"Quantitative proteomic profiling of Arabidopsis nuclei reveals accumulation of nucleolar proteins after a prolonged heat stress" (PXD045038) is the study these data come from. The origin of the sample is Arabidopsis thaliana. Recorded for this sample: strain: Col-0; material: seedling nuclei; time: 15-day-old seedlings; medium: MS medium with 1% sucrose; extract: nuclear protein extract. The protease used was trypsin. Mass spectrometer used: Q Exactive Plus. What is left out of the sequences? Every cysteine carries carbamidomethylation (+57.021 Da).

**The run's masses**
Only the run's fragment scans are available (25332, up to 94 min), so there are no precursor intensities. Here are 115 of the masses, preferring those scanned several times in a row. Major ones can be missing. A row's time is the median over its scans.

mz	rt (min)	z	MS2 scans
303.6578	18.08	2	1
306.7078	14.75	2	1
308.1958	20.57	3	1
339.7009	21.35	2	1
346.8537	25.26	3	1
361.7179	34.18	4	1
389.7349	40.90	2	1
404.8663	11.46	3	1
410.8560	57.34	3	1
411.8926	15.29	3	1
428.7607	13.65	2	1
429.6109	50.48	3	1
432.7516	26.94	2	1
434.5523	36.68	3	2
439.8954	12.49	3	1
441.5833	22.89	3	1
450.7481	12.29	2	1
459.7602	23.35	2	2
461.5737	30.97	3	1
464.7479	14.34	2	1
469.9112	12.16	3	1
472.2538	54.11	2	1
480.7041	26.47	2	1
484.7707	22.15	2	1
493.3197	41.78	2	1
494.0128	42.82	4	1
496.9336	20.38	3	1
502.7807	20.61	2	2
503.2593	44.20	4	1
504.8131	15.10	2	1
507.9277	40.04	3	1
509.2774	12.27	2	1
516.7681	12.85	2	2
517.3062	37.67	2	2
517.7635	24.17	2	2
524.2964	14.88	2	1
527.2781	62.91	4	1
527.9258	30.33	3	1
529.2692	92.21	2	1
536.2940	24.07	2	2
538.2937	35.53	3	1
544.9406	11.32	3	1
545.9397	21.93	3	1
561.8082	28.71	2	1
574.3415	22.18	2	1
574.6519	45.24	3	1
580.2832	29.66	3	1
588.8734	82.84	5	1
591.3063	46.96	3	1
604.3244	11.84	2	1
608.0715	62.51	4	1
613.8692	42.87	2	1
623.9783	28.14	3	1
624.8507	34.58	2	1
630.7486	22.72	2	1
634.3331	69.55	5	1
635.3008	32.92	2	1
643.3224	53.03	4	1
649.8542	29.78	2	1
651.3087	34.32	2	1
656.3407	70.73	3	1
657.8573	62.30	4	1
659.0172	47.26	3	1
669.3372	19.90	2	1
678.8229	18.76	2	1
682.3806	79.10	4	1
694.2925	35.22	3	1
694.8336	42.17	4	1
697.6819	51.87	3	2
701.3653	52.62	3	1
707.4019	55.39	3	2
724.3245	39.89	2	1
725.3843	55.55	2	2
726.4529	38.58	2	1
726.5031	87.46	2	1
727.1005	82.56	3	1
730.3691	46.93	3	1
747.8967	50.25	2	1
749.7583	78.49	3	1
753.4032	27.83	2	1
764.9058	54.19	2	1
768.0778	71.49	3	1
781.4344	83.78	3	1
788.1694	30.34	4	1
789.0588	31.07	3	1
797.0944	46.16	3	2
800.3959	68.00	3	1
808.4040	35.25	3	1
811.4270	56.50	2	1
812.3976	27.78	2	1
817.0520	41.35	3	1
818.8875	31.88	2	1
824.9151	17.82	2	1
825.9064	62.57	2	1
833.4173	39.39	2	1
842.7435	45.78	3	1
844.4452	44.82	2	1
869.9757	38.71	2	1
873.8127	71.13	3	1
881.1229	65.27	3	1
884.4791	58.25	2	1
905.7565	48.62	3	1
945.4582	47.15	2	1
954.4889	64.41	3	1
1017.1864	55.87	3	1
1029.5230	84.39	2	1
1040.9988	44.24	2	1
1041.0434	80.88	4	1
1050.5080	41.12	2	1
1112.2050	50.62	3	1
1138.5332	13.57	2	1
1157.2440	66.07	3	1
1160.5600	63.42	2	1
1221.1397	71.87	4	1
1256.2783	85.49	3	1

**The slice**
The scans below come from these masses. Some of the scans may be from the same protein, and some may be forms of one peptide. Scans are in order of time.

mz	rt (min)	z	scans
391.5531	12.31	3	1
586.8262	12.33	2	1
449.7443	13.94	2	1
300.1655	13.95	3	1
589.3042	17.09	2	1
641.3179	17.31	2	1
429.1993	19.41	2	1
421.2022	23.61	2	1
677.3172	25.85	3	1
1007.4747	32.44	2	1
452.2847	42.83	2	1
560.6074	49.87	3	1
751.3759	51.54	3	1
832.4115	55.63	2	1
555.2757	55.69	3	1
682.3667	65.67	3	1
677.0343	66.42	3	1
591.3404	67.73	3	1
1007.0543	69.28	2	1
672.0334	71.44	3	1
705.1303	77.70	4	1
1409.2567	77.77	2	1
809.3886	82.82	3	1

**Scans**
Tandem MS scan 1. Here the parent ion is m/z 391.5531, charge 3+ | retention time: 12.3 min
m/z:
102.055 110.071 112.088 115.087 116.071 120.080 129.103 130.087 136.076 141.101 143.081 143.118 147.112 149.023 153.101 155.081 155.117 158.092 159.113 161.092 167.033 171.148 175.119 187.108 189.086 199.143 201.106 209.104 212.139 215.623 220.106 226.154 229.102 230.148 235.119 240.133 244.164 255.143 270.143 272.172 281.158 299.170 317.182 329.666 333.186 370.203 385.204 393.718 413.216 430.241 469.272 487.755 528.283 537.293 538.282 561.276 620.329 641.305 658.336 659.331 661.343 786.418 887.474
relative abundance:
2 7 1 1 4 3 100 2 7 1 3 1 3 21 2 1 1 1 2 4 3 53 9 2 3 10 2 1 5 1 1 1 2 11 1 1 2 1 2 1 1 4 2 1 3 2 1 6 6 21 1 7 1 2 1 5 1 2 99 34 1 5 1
What it could be:
- VVSTKPMPGTR, probability 0.99
What each peak is:
112.088  immonium R-NH3
155.081  PG internal
158.092  y1-NH3
159.113  VS-CO internal
161.092  ST-CO internal
171.148  a2
175.119  y1
187.108  VS internal
189.086  ST internal
199.143  b2
212.139  TK-H2O internal
215.623  y4²⁺
226.154  KP internal
230.148  TK internal
299.170  STK-H2O internal
317.182  STK internal
329.666  y6²⁺
333.186  y3
385.204  y7-NH3²⁺
393.718  y7²⁺
413.216  y4-NH3
430.241  y4
487.755  y9²⁺
528.283  y10-H2O²⁺
537.293  y10²⁺
561.276  y5
641.305  y6-NH3
658.336  y6
786.418  y7
887.474  y8

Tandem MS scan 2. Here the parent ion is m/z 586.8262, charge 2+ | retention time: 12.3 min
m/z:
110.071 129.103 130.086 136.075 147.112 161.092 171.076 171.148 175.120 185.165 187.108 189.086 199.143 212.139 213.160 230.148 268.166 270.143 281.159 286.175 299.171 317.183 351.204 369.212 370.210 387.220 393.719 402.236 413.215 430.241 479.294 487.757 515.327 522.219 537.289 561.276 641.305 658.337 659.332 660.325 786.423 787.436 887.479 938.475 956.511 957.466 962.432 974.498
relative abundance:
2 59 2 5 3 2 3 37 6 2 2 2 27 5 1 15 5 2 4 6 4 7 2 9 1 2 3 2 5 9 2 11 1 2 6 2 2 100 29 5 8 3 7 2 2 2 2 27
The same neutral mass as scan 1, at another charge and at about the same time. Shared peaks include scan 1's y4, y5, y6, y7, y7²⁺, y8, y9²⁺ and y10²⁺.
What it could be:
- VVSTKPMPGTR, probability 0.99
What each peak is:
161.092  ST-CO internal
171.076  ST-H2O internal
171.148  a2
175.120  y1
187.108  VS internal
189.086  ST internal
199.143  b2
212.139  TK-H2O internal
230.148  TK internal
268.166  b3-H2O
286.175  b3
299.171  STK-H2O internal
317.183  STK internal
369.212  b4-H2O
387.220  b4
393.719  y7²⁺
413.215  y4-NH3
430.241  y4
487.757  y9²⁺
515.327  b5
537.289  y10²⁺
561.276  y5
641.305  y6-NH3
658.337  y6
786.423  y7
887.479  y8
956.511  y9-H2O
957.466  y9-NH3
974.498  y9

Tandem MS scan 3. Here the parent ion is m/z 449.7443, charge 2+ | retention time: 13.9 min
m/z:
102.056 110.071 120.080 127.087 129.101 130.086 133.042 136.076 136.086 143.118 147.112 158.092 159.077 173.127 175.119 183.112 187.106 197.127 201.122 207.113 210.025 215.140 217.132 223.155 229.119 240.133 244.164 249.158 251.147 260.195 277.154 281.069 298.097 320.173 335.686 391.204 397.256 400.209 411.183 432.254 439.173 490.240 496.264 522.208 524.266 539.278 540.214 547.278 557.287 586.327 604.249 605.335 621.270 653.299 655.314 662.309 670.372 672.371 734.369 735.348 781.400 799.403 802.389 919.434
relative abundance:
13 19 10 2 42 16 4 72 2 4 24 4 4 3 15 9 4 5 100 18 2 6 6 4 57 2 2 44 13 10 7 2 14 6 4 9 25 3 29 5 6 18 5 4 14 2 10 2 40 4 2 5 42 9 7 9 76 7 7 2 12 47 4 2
What it could be:
- VEICHLK, probability 0.99
What each peak is:
102.056  immonium E
110.071  immonium H
129.101  y1-H2O
130.086  y1-NH3
133.042  immonium C(cam)
147.112  y1
201.122  a2
229.119  b2
260.195  y2
298.097  CH internal
335.686  y5²⁺
391.204  y6-H2O²⁺
397.256  y3
400.209  y6²⁺
524.266  ICHL internal
539.278  y4-H2O
557.287  y4
621.270  b5-H2O
670.372  y5
734.369  b6-H2O
781.400  y6-H2O
799.403  y6

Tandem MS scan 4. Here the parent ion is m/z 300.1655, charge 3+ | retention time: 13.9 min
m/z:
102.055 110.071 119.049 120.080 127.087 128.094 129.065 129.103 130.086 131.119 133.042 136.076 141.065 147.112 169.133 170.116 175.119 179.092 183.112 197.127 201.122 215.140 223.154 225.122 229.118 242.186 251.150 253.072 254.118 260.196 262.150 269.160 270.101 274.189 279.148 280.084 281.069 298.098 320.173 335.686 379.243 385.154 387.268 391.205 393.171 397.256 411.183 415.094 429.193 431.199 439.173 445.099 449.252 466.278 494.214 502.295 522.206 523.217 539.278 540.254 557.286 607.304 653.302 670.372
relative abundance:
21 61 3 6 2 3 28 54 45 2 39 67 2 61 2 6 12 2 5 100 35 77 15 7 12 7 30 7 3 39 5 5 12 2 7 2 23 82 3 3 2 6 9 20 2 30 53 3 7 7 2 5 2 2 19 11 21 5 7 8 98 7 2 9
The same neutral mass as scan 3, in a different charge state and at about the same time. Shared peaks include that scan's b2, y1, y2, y3, y4, y5 and y5²⁺.
What it could be:
- VEICHLK, probability 0.99
What each peak is:
102.055  immonium E
110.071  immonium H
129.103  y1-H2O
130.086  y1-NH3
133.042  immonium C(cam)
147.112  y1
201.122  a2
229.118  b2
242.186  y2-H2O
260.196  y2
279.148  y4²⁺
335.686  y5²⁺
379.243  y3-H2O
391.205  y6-H2O²⁺
397.256  y3
411.183  ICH internal
539.278  y4-H2O
540.254  y4-NH3
557.286  y4
670.372  y5

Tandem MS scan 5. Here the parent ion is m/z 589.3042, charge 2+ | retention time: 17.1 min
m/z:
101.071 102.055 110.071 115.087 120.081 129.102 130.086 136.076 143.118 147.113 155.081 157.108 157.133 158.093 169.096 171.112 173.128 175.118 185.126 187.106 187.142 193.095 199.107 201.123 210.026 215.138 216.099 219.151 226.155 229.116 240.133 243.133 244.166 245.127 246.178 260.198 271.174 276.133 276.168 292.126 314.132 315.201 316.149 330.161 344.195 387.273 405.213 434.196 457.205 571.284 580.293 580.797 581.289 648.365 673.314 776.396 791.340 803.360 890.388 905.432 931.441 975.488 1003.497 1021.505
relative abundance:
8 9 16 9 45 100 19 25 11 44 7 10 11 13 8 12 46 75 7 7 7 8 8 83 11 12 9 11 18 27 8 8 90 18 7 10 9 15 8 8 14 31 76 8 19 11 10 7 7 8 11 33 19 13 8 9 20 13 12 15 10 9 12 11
What it could be:
- RASSMEEVLR, probability 0.99
What each peak is:
102.055  immonium E
157.108  y1-H2O
158.093  y1-NH3
175.118  y1
271.174  y2-NH3
387.273  y3
580.293  parent-H2O²⁺
580.797  parent-NH3²⁺
776.396  y6
791.340  b7
890.388  b8
1003.497  b9
1021.505  y9

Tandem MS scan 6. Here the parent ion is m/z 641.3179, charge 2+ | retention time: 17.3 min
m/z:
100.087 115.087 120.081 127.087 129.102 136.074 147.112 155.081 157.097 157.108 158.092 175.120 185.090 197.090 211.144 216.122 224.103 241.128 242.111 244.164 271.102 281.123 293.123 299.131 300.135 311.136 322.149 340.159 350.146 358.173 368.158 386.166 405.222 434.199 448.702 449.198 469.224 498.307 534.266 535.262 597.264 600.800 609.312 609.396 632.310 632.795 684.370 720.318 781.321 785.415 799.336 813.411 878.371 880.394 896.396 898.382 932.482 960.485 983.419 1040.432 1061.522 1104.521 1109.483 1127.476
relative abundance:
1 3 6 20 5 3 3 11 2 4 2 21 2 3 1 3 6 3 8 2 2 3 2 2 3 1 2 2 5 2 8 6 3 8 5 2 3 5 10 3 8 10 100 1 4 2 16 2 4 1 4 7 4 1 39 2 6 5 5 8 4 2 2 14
What it could be:
- RIVEADEFM(ox)R, probability 0.99
What each peak is:
120.081  immonium F
157.108  y1-H2O
158.092  y1-NH3
175.120  y1
469.224  y3
498.307  b4
534.266  y4-CH4SO
632.310  parent-H2O²⁺
632.795  parent-NH3²⁺
684.370  b6
785.415  a7
813.411  b7
932.482  a8
960.485  b8

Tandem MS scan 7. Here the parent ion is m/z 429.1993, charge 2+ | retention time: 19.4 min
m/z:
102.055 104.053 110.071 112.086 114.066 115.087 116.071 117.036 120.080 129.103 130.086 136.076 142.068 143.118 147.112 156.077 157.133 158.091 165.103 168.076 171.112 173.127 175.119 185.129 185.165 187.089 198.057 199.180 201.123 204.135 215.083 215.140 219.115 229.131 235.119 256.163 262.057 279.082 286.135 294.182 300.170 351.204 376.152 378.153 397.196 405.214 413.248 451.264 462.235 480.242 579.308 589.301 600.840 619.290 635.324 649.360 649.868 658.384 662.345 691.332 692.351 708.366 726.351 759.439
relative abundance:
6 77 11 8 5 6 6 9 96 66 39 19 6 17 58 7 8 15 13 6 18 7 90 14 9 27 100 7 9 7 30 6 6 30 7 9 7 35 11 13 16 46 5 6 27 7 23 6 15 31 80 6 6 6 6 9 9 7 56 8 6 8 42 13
What it could be:
- MM(ox)VEGFK, probability 0.95
What each peak is:
102.055  immonium E
104.053  immonium M
120.080  immonium F
129.103  y1-H2O
130.086  y1-NH3
147.112  y1
215.083  b2-CH4SO
279.082  b2
294.182  y2
351.204  y3
376.152  M(ox)VE internal
378.153  b3
397.196  parent-CH4SO²⁺
462.235  y4-H2O
480.242  y4
579.308  y5
726.351  y6

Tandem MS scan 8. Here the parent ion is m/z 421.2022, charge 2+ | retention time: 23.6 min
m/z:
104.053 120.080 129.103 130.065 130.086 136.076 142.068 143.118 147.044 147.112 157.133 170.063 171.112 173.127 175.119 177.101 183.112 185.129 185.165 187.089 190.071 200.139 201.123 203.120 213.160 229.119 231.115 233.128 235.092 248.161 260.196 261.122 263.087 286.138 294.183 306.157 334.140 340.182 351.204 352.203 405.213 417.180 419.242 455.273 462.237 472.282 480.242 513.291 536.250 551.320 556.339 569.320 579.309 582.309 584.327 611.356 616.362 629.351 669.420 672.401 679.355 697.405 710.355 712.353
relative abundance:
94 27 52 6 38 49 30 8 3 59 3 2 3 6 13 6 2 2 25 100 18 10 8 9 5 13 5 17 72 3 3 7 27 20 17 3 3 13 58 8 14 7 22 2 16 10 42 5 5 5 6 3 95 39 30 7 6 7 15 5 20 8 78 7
Relative to scan 7, this peptide measures about 15.99 Da lighter. Recurring here: that scan's y1, y2, y3, y4 and y5. Moved by the same mass: that scan's b2 to 263.087, y6 to 710.355.
What it could be:
- MMVEGFK, probability 0.99
What each peak is:
104.053  immonium M
120.080  immonium F
129.103  y1-H2O
130.086  y1-NH3
147.112  y1
201.123  VE-CO internal
203.120  MV-CO internal
229.119  VE internal
231.115  MV internal
235.092  a2
263.087  b2
286.138  VEG internal
294.183  y2
334.140  EGF internal
351.204  y3
417.180  MVEG internal
462.237  y4-H2O
480.242  y4
579.309  y5
710.355  y6

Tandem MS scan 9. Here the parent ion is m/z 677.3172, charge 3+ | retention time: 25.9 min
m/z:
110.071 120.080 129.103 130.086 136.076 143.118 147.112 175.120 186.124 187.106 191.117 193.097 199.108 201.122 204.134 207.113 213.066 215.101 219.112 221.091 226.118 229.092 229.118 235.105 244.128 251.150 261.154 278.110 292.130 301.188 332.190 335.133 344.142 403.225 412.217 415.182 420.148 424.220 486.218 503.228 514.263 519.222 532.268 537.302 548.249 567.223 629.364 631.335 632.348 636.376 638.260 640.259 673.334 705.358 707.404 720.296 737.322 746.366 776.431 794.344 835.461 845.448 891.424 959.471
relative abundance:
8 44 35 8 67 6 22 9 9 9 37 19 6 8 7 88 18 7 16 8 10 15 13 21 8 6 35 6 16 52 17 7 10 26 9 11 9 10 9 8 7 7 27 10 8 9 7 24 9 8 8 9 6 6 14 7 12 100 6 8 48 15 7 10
What it could be:
- AFSNM(ox)AVGYNNVDVEAANK, probability 0.99
What each peak is:
120.080  immonium F
129.103  y1-H2O
130.086  y1-NH3
136.076  immonium Y
147.112  y1
187.106  VD-CO internal
191.117  a2
193.097  GY-CO internal
201.122  VE-CO internal
207.113  FS-CO internal
215.101  VD internal
219.112  b2
221.091  GY internal
229.092  NN internal
229.118  VE internal
235.105  FS internal
244.128  y2-NH3
261.154  y2
278.110  YN internal
332.190  y3
335.133  GYN internal
344.142  DVE internal
403.225  y4
415.182  DVEA internal
514.263  y5-H2O
532.268  y5
567.223  b5
631.335  y6
638.260  b6
720.296  b7-NH3
737.322  b7
746.366  y7
794.344  b8
845.448  y8
959.471  y9

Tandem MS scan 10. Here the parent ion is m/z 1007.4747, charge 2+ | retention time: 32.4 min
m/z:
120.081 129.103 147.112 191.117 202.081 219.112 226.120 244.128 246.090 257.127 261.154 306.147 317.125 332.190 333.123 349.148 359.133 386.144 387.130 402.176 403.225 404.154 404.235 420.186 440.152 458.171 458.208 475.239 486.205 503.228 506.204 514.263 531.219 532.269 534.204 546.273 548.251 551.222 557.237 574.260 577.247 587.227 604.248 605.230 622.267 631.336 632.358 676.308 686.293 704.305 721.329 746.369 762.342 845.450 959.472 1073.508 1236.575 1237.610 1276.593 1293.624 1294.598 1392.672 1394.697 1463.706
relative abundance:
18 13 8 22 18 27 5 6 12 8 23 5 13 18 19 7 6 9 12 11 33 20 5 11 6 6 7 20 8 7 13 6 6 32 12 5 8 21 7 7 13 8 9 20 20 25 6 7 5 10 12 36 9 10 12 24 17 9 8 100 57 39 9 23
Relative to scan 9, this peptide measures about 15.99 Da lighter. Shared peaks include scan 9's y1, y2, y3, y4, y5, y6, y7 and y9. Shifted by that mass: scan 9's b5 to 551.222, b6 to 622.267, b7 to 721.329.
What it could be:
- AFSNMAVGYNNVDVEAANK, probability 0.99
What each peak is:
120.081  immonium F
129.103  y1-H2O
147.112  y1
191.117  a2
202.081  SN internal
219.112  b2
244.128  y2-NH3
246.090  NM internal
261.154  y2
306.147  b3
317.125  NMA internal
332.190  y3
333.123  SNM internal
349.148  FSN internal
402.176  b4-H2O
403.225  y4
420.186  b4
514.263  y5-H2O
532.269  y5
534.204  b5-NH3
551.222  b5
604.248  b6-H2O
605.230  b6-NH3
622.267  b6
631.336  y6
704.305  b7-NH3
721.329  b7
746.369  y7
959.472  y9
1073.508  y10
1236.575  y11
1276.593  y12-NH3
1392.672  y13
1463.706  y14

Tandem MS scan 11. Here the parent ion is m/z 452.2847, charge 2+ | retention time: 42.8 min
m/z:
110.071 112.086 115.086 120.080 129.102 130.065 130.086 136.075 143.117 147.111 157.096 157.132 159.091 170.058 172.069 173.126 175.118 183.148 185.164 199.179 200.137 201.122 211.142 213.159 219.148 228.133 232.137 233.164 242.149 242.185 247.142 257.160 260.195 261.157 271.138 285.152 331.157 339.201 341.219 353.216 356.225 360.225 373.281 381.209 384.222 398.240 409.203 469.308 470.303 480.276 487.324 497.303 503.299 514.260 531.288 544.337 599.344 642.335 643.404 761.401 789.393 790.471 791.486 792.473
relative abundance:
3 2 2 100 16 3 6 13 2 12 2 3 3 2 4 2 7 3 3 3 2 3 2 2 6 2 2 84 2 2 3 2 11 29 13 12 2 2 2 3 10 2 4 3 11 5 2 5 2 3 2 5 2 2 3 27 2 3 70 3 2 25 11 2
What it could be:
- LFVGNLLK, probability 0.99
What each peak is:
120.080  immonium F
129.102  y1-H2O
130.086  y1-NH3
147.111  y1
157.096  VG internal
172.069  GN internal
200.137  NL-CO internal
219.148  FV-CO internal
228.133  NL internal
233.164  a2
242.185  y2-H2O
247.142  FV internal
260.195  y2
261.157  b2
271.138  VGN internal
285.152  GNL internal
360.225  b3
373.281  y3
384.222  VGNL internal
469.308  y4-H2O
470.303  y4-NH3
487.324  y4
514.260  b5-NH3
531.288  b5
544.337  y5
643.404  y6
790.471  y7

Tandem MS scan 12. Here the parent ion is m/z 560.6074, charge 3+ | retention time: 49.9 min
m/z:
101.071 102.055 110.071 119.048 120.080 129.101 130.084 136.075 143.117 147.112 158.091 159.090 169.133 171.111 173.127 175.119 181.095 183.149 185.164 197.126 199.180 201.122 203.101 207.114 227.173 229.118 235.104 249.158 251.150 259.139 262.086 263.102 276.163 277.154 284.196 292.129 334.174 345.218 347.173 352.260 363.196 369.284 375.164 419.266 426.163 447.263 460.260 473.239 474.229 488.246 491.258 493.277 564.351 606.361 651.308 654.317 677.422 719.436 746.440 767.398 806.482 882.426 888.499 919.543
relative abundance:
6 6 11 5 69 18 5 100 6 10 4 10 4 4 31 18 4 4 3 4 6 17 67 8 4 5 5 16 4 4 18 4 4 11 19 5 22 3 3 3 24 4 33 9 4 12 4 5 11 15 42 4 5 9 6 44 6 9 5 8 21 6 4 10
What it could be:
- M(ox)NLIYFDLYQSTR, probability 0.99
What each peak is:
101.071  immonium Q
120.080  immonium F
136.075  immonium Y
158.091  y1-NH3
175.119  y1
199.180  LI-CO internal
201.122  DL-CO internal
227.173  LI internal
229.118  DL internal
235.104  FD-CO internal
249.158  IY-CO internal
259.139  y2-NH3
262.086  b2
263.102  FD internal
276.163  y2
277.154  IY internal
292.129  YQ internal
347.173  a3
363.196  y3
375.164  b3
426.163  YFD internal
473.239  y4-H2O
474.229  y4-NH3
488.246  b4
491.258  y4
651.308  b5
654.317  y5
767.398  y6
882.426  y7

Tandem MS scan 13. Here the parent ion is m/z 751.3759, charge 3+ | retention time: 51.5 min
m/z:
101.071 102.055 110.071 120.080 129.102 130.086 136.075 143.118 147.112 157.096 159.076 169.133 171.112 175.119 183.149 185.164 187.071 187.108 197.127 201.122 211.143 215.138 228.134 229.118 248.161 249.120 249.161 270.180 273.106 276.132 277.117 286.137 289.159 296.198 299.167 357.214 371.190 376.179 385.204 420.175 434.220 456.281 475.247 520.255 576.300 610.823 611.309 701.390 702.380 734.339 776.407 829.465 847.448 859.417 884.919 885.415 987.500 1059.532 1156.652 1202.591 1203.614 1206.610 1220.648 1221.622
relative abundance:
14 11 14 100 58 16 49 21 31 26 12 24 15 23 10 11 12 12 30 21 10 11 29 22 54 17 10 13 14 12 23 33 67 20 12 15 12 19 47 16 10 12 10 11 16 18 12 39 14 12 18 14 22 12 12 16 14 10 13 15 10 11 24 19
What it could be:
- VGLDVFEEEPFMKPGLADMK, probability 0.90
What each peak is:
102.055  immonium E
120.080  immonium F
129.102  a2
130.086  y1-NH3
147.112  y1
157.096  b2
270.180  b3
286.137  GLD internal
289.159  y5²⁺
357.214  a4
385.204  b4
884.919  y15²⁺
885.415  y15²⁺ M+1

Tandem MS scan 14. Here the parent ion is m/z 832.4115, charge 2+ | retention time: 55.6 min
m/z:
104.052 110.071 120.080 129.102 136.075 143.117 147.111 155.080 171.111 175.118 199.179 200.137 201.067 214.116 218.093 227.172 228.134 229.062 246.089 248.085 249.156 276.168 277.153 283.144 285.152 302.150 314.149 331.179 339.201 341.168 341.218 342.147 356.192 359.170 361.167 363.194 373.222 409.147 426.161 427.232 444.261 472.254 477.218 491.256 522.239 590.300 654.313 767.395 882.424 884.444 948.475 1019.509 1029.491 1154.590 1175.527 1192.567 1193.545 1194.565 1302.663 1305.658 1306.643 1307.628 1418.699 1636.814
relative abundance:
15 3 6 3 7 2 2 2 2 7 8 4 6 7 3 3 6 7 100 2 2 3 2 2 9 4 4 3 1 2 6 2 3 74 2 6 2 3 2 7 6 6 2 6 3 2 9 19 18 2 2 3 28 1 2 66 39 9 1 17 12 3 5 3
Compared with scan 12, the neutral mass is about 15.99 Da lighter. Shared peaks include scan 12's y1, y2, y3, y4, y5, y6 and y7. Shifted by that mass: scan 12's b2 to 246.089, b3 to 359.170, b4 to 472.254.
What it could be:
- MNLIYFDLYQSTR, probability 0.99
What each peak is:
104.052  immonium M
120.080  immonium F
136.075  immonium Y
175.118  y1
199.179  LI-CO internal
200.137  NL-CO internal
218.093  a2
227.172  LI internal
228.134  NL internal
229.062  b2-NH3
246.089  b2
249.156  IY-CO internal
276.168  y2
277.153  IY internal
331.179  a3
341.168  b3-H2O
342.147  b3-NH3
359.170  b3
363.194  y3
426.161  YFD internal
444.261  a4
472.254  b4
491.256  y4
654.313  y5
767.395  y6
882.424  y7
1029.491  y8
1175.527  y9-NH3
1192.567  y9
1305.658  y10
1418.699  y11

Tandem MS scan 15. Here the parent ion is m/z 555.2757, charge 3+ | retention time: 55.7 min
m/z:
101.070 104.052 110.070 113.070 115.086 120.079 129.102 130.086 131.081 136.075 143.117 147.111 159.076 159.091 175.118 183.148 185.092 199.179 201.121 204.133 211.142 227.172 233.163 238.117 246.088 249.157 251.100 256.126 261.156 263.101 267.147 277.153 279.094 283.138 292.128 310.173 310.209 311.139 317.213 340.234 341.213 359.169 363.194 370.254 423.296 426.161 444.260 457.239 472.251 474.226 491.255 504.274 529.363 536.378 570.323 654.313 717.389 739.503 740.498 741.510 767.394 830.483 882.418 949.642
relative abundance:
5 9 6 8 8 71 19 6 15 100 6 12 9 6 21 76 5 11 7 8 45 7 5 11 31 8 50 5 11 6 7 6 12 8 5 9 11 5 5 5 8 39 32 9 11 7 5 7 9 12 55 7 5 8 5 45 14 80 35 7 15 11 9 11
The same neutral mass as scan 14, at another charge and at about the same time. Recurring here: that scan's b3, b4, y1, y3, y4, y5, y6 and y7.
What it could be:
- MNLIYFDLYQSTR, probability 0.99
What each peak is:
101.070  immonium Q
104.052  immonium M
120.079  immonium F
136.075  immonium Y
175.118  y1
199.179  LI-CO internal
227.172  LI internal
246.088  b2
249.157  IY-CO internal
263.101  FD internal
277.153  IY internal
341.213  NLI internal
359.169  b3
363.194  y3
426.161  YFD internal
444.260  a4
472.251  b4
474.226  y4-NH3
491.255  y4
504.274  NLIY internal
654.313  y5
767.394  y6
882.418  y7

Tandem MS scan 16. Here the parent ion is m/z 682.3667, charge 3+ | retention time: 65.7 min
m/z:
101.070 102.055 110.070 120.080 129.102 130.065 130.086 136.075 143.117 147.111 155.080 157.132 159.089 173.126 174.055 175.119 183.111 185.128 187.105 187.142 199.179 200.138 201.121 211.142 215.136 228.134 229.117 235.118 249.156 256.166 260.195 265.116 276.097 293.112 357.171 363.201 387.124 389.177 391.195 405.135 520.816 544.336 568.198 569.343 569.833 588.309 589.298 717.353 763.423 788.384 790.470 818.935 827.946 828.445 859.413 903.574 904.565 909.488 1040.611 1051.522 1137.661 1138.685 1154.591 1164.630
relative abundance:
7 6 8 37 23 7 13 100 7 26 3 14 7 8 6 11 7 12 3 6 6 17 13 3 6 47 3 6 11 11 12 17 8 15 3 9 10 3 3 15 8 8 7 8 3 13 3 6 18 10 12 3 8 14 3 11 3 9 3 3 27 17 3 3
Relative to scan 11, the neutral mass is about 1141.52 Da heavier. Shared peaks include scan 11's y1, y2, y5 and y7.
What it could be:
- GGLYEGW(diox)LPHLFVGNLLK, probability 0.85
- another sequence or form, probability 0.15
What each peak is:
102.055  immonium E
110.070  immonium H
120.080  immonium F
129.102  y1-H2O
130.086  y1-NH3
136.075  immonium Y
147.111  y1
159.089  immonium W
187.142  y3²⁺
200.138  a3
211.142  LP internal
228.134  b3
235.118  PH internal
260.195  y2
265.116  YE-CO internal
276.097  GW(diox) internal
293.112  YE internal
363.201  a4
387.124  EGW(diox)-H2O internal
389.177  GW(diox)L internal
391.195  b4
405.135  EGW(diox) internal
520.816  y9²⁺
544.336  y5
568.198  YEGW(diox) internal
569.343  y10²⁺
763.423  y13²⁺
790.470  y7
818.935  y14-H2O²⁺
827.946  y14²⁺
828.445  y14²⁺ M+1
903.574  y8
909.488  y15²⁺
1040.611  y9
1137.661  y10

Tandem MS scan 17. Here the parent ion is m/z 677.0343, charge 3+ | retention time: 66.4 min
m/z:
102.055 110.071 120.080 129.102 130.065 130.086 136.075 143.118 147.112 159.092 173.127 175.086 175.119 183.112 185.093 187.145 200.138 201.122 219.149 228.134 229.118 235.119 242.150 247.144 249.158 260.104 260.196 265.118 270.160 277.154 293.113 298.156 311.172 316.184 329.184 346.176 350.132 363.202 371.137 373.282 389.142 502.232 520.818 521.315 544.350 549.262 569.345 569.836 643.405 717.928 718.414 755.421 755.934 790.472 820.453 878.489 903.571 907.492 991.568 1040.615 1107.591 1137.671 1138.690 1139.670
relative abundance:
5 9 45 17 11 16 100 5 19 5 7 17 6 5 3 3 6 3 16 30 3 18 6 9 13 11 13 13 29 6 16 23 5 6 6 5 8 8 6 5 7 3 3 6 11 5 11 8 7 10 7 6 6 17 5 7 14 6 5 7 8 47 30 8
Relative to scan 16, this peptide measures about 16.00 Da lighter. The peaks in common include that scan's y2, y3²⁺, y7, y8, y9, y9²⁺, y10 and y10²⁺. Shifted by that mass, divided by the ion's charge: that scan's y13²⁺ to 755.421.
What it could be:
- GGLYEGW(ox)LPHLFVGNLLK, probability 0.70
- another sequence or form, probability 0.30
What each peak is:
102.055  immonium E
110.071  immonium H
120.080  immonium F
129.102  y1-H2O
130.086  y1-NH3
136.075  immonium Y
147.112  y1
159.092  immonium W
187.145  y3²⁺
200.138  a3
219.149  FV-CO internal
228.134  b3
235.119  PH internal
247.144  FV internal
249.158  LY-CO internal
260.104  GW(ox) internal
260.196  y2
265.118  YE-CO internal
277.154  LY internal
293.113  YE internal
350.132  YEG internal
371.137  EGW(ox)-H2O internal
373.282  y3
389.142  EGW(ox) internal
502.232  b5-H2O
520.818  y9²⁺
544.350  y5
569.345  y10²⁺
643.405  y6
718.414  y12-NH3²⁺
755.421  y13²⁺
790.472  y7
903.571  y8
1040.615  y9
1137.671  y10

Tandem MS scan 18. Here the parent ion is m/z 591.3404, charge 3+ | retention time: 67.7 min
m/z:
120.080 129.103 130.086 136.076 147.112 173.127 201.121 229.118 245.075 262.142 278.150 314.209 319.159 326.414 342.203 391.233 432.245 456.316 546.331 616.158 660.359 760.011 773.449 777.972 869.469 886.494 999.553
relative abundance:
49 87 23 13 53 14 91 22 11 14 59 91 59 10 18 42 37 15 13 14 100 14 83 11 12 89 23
What it could be:
- KTILSVEDIIDLIGDK, probability 0.99
What each peak is:
129.103  y1-H2O
130.086  y1-NH3
147.112  y1
173.127  LS-CO internal
201.121  LS internal
229.118  VE internal
245.075  ED internal
262.142  y2
314.209  ILS internal
319.159  y3
342.203  DII internal
432.245  y4
456.316  b4
660.359  y6
773.449  y7
869.469  b8-NH3
886.494  b8
999.553  b9

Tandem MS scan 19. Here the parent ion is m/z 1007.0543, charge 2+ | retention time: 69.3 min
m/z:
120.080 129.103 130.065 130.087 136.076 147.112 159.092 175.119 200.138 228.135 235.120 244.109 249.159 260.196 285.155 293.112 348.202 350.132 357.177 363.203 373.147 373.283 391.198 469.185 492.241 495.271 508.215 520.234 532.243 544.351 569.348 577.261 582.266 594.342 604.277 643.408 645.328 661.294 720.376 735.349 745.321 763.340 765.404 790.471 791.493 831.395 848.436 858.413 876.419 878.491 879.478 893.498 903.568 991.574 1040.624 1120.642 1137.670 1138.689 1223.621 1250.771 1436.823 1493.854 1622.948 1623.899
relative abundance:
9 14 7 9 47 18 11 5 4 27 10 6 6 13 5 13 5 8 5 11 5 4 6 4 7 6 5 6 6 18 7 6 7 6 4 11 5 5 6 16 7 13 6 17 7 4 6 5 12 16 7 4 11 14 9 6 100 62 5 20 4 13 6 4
Compared with scan 16, this peptide measures about 31.98 Da lighter. Recurring here: scan 16's b4, y1, y2, y7, y8, y9, y10 and y10²⁺. Moved by the same mass, divided by the ion's charge: scan 16's y15²⁺ to 893.498.
What it could be:
- GGLYEGWLPHLFVGNLLK, probability 0.99
What each peak is:
120.080  immonium F
129.103  y1-H2O
130.087  y1-NH3
136.076  immonium Y
147.112  y1
159.092  immonium W
200.138  a3
228.135  b3
235.120  PH internal
244.109  GW internal
260.196  y2
285.155  GNL internal
293.112  YE internal
348.202  LPH internal
350.132  YEG internal
363.203  a4
373.283  y3
391.198  b4
492.241  a5
495.271  PHLF internal
520.234  b5
544.351  y5
569.348  y10²⁺
577.261  b6
594.342  PHLFV internal
643.408  y6
735.349  a7
745.321  b7-H2O
763.340  b7
790.471  y7
858.413  b8-H2O
876.419  b8
893.498  y15²⁺
903.568  y8
1040.624  y9
1120.642  y10-NH3
1137.670  y10
1223.621  b11
1250.771  y11
1436.823  y12
1493.854  y13

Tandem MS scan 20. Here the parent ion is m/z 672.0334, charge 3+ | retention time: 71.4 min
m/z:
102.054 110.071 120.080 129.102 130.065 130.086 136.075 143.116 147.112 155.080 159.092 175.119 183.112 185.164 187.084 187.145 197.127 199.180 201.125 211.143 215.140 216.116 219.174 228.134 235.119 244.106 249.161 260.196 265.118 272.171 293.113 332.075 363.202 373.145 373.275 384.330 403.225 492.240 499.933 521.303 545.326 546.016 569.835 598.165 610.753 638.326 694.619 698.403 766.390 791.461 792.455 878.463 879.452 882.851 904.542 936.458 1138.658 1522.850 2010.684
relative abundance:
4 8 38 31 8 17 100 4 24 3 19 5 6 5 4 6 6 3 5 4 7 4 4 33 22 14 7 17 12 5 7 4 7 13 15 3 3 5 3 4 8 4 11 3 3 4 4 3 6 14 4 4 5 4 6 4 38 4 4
Compared with scan 19, the neutral mass is about 0.98 Da heavier. Shared peaks include that scan's b3, y1, y2 and y3. Shifted by that mass, divided by the ion's charge: scan 19's y5 to 545.326, y7 to 791.461, y8 to 904.542, y10 to 1138.658, y10²⁺ to 569.835.
What it could be:
- GGLYEGWLPHLFVGN(deam)LLK, probability 0.98
What each peak is:
102.054  immonium E
110.071  immonium H
120.080  immonium F
129.102  y1-H2O
130.086  y1-NH3
136.075  immonium Y
147.112  y1
159.092  immonium W
187.145  y3²⁺
211.143  LP internal
228.134  b3
235.119  PH internal
244.106  GW internal
260.196  y2
265.118  YE-CO internal
293.113  YE internal
373.275  y3
521.303  y9²⁺
545.326  y5
569.835  y10²⁺
791.461  y7
904.542  y8
1138.658  y10

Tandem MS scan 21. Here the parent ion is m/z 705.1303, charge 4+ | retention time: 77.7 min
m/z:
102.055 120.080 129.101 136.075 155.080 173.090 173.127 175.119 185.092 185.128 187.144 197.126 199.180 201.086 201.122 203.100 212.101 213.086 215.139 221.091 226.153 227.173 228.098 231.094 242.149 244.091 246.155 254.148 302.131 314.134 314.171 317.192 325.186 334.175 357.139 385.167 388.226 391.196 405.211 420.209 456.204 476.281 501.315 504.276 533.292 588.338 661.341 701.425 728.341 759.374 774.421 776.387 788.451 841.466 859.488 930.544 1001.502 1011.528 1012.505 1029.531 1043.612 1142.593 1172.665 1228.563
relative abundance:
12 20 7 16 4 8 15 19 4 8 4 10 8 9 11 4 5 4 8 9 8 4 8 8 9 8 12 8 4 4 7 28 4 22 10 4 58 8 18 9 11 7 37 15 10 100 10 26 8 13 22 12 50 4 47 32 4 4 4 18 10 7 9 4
What it could be:
- YGIAVGNTPGVLTETTAELAASLSLAAAR, probability 0.99
What each peak is:
102.055  immonium E
136.075  immonium Y
155.080  PG internal
173.090  TA internal
173.127  SL-CO internal
175.119  y1
185.092  TT-H2O internal
185.128  IA internal
187.144  LT-CO internal
197.126  LT-H2O internal
201.086  AE internal
201.122  SL internal
203.100  TT internal
213.086  TE-H2O internal
215.139  LT internal
221.091  b2
231.094  TE internal
242.149  GIA internal
246.155  y2
254.148  PGV internal
302.131  TAE internal
314.171  AEL internal
317.192  y3
334.175  b3
388.226  y4
405.211  b4
476.281  a5
501.315  y5
504.276  b5
588.338  y6
701.425  y7
759.374  b8-NH3
776.387  b8
788.451  y8
859.488  y9
930.544  y10
1011.528  b11-H2O
1012.505  b11-NH3
1029.531  b11
1043.612  y11
1142.593  b12
1172.665  y12

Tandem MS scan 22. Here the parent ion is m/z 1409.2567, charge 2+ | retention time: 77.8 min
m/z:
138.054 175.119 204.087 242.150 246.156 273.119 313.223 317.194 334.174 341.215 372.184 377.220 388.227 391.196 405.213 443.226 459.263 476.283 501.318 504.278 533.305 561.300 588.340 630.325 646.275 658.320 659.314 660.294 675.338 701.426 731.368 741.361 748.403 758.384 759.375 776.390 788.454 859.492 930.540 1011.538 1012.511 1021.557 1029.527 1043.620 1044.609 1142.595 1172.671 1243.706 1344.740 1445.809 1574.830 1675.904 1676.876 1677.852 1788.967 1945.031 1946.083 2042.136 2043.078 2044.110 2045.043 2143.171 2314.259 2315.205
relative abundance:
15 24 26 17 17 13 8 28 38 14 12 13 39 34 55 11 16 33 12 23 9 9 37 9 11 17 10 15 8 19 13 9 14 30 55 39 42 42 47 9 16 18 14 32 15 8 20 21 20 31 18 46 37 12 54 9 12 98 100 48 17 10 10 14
The same neutral mass as scan 21, in a different charge state and at about the same time. Shared peaks include that scan's y5, y6, y7, y8, y9, y10, y11 and y12.
What it could be:
- YGIAVGNTPGVLTETTAELAASLSLAAAR, probability 0.99
What each peak is:
175.119  y1
242.150  GIA internal
246.156  y2
273.119  GNT internal
317.194  y3
334.174  b3
377.220  a4
388.227  y4
405.213  b4
476.283  a5
501.318  y5
504.278  b5
533.305  a6
561.300  b6
588.340  y6
658.320  b7-NH3
675.338  b7
701.426  y7
758.384  b8-H2O
759.375  b8-NH3
776.390  b8
788.454  y8
859.492  y9
930.540  y10
1011.538  b11-H2O
1012.511  b11-NH3
1021.557  y21²⁺
1029.527  b11
1043.620  y11
1172.671  y12
1243.706  y13
1344.740  y14
1445.809  y15
1574.830  b16
1675.904  y17
1788.967  y18
1945.031  y20
2042.136  y21
2143.171  y22
2314.259  y24

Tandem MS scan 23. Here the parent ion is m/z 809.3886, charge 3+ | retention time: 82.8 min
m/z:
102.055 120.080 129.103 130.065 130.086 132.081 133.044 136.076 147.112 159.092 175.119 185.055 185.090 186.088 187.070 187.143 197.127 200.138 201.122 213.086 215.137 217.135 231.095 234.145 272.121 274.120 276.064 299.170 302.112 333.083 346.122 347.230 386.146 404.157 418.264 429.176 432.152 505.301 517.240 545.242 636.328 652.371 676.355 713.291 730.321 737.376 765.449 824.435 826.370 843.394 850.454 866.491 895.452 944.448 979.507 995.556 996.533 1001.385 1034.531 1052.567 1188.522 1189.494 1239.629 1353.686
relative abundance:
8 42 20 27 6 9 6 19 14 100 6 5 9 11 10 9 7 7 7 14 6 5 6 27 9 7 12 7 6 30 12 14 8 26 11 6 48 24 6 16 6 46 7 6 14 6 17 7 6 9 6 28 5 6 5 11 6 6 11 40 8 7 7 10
What it could be:
- CDGVIGQLTEDWGETLFSALSK, probability 0.99
What each peak is:
102.055  immonium E
120.080  immonium F
129.103  y1-H2O
130.086  y1-NH3
133.044  a1
147.112  y1
159.092  immonium W
186.088  GQ internal
187.070  GE internal
187.143  LT-CO internal
197.127  LT-H2O internal
201.122  y4-NH3²⁺
215.137  LT internal
234.145  y2
274.120  DW-CO internal
276.064  b2
299.170  IGQ internal
302.112  DW internal
333.083  b3
346.122  TED internal
347.230  y3
404.157  a4
418.264  y4
432.152  b4
505.301  y5
517.240  a5
545.242  b5
652.371  y6
713.291  b7-NH3
730.321  b7
765.449  y7
826.370  b8-NH3
843.394  b8
866.491  y8
944.448  b9
995.556  y9
1034.531  y10-H2O
1052.567  y10
1188.522  b11
1353.686  y12

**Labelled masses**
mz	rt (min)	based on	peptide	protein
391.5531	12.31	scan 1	VVSTKPMPGTR	HPR
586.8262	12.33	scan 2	VVSTKPMPGTR	HPR
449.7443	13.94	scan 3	VEICHLK	HPR
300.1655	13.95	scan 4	VEICHLK	HPR
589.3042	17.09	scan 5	RASSMEEVLR	HPR
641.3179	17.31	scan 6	RIVEADEFM(ox)R	HPR
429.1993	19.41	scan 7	MM(ox)VEGFK	HPR
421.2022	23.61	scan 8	MMVEGFK	HPR
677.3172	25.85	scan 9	AFSNM(ox)AVGYNNVDVEAANK	HPR
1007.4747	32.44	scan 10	AFSNMAVGYNNVDVEAANK	HPR
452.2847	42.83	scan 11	LFVGNLLK	HPR
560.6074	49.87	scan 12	M(ox)NLIYFDLYQSTR	HPR
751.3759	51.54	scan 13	VGLDVFEEEPFMKPGLADMK	a variant or close relative of HPR
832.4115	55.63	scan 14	MNLIYFDLYQSTR	HPR
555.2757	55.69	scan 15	MNLIYFDLYQSTR	HPR
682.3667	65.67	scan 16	GGLYEGW(diox)LPHLFVGNLLK	HPR
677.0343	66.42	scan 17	GGLYEGW(ox)LPHLFVGNLLK (uncertain)	HPR, if the peptide is right
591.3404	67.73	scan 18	KTILSVEDIIDLIGDK	HPR
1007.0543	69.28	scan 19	GGLYEGWLPHLFVGNLLK	HPR
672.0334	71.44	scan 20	GGLYEGWLPHLFVGN(deam)LLK	HPR
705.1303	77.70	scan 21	YGIAVGNTPGVLTETTAELAASLSLAAAR	HPR
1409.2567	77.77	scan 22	YGIAVGNTPGVLTETTAELAASLSLAAAR	HPR
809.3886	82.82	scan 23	CDGVIGQLTEDWGETLFSALSK	HPR

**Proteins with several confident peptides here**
- Scans 1, 2, 3, 4, 5, 6, 7, 8, 9, 10, 11, 12, 13, 14, 15, 16, 18, 19, 20, 21, 22 and 23: 13 peptides of Glycerate dehydrogenase HPR, peroxisomal (HPR, Q9C9W5) or of its close relatives. Scan 17 may belong here too.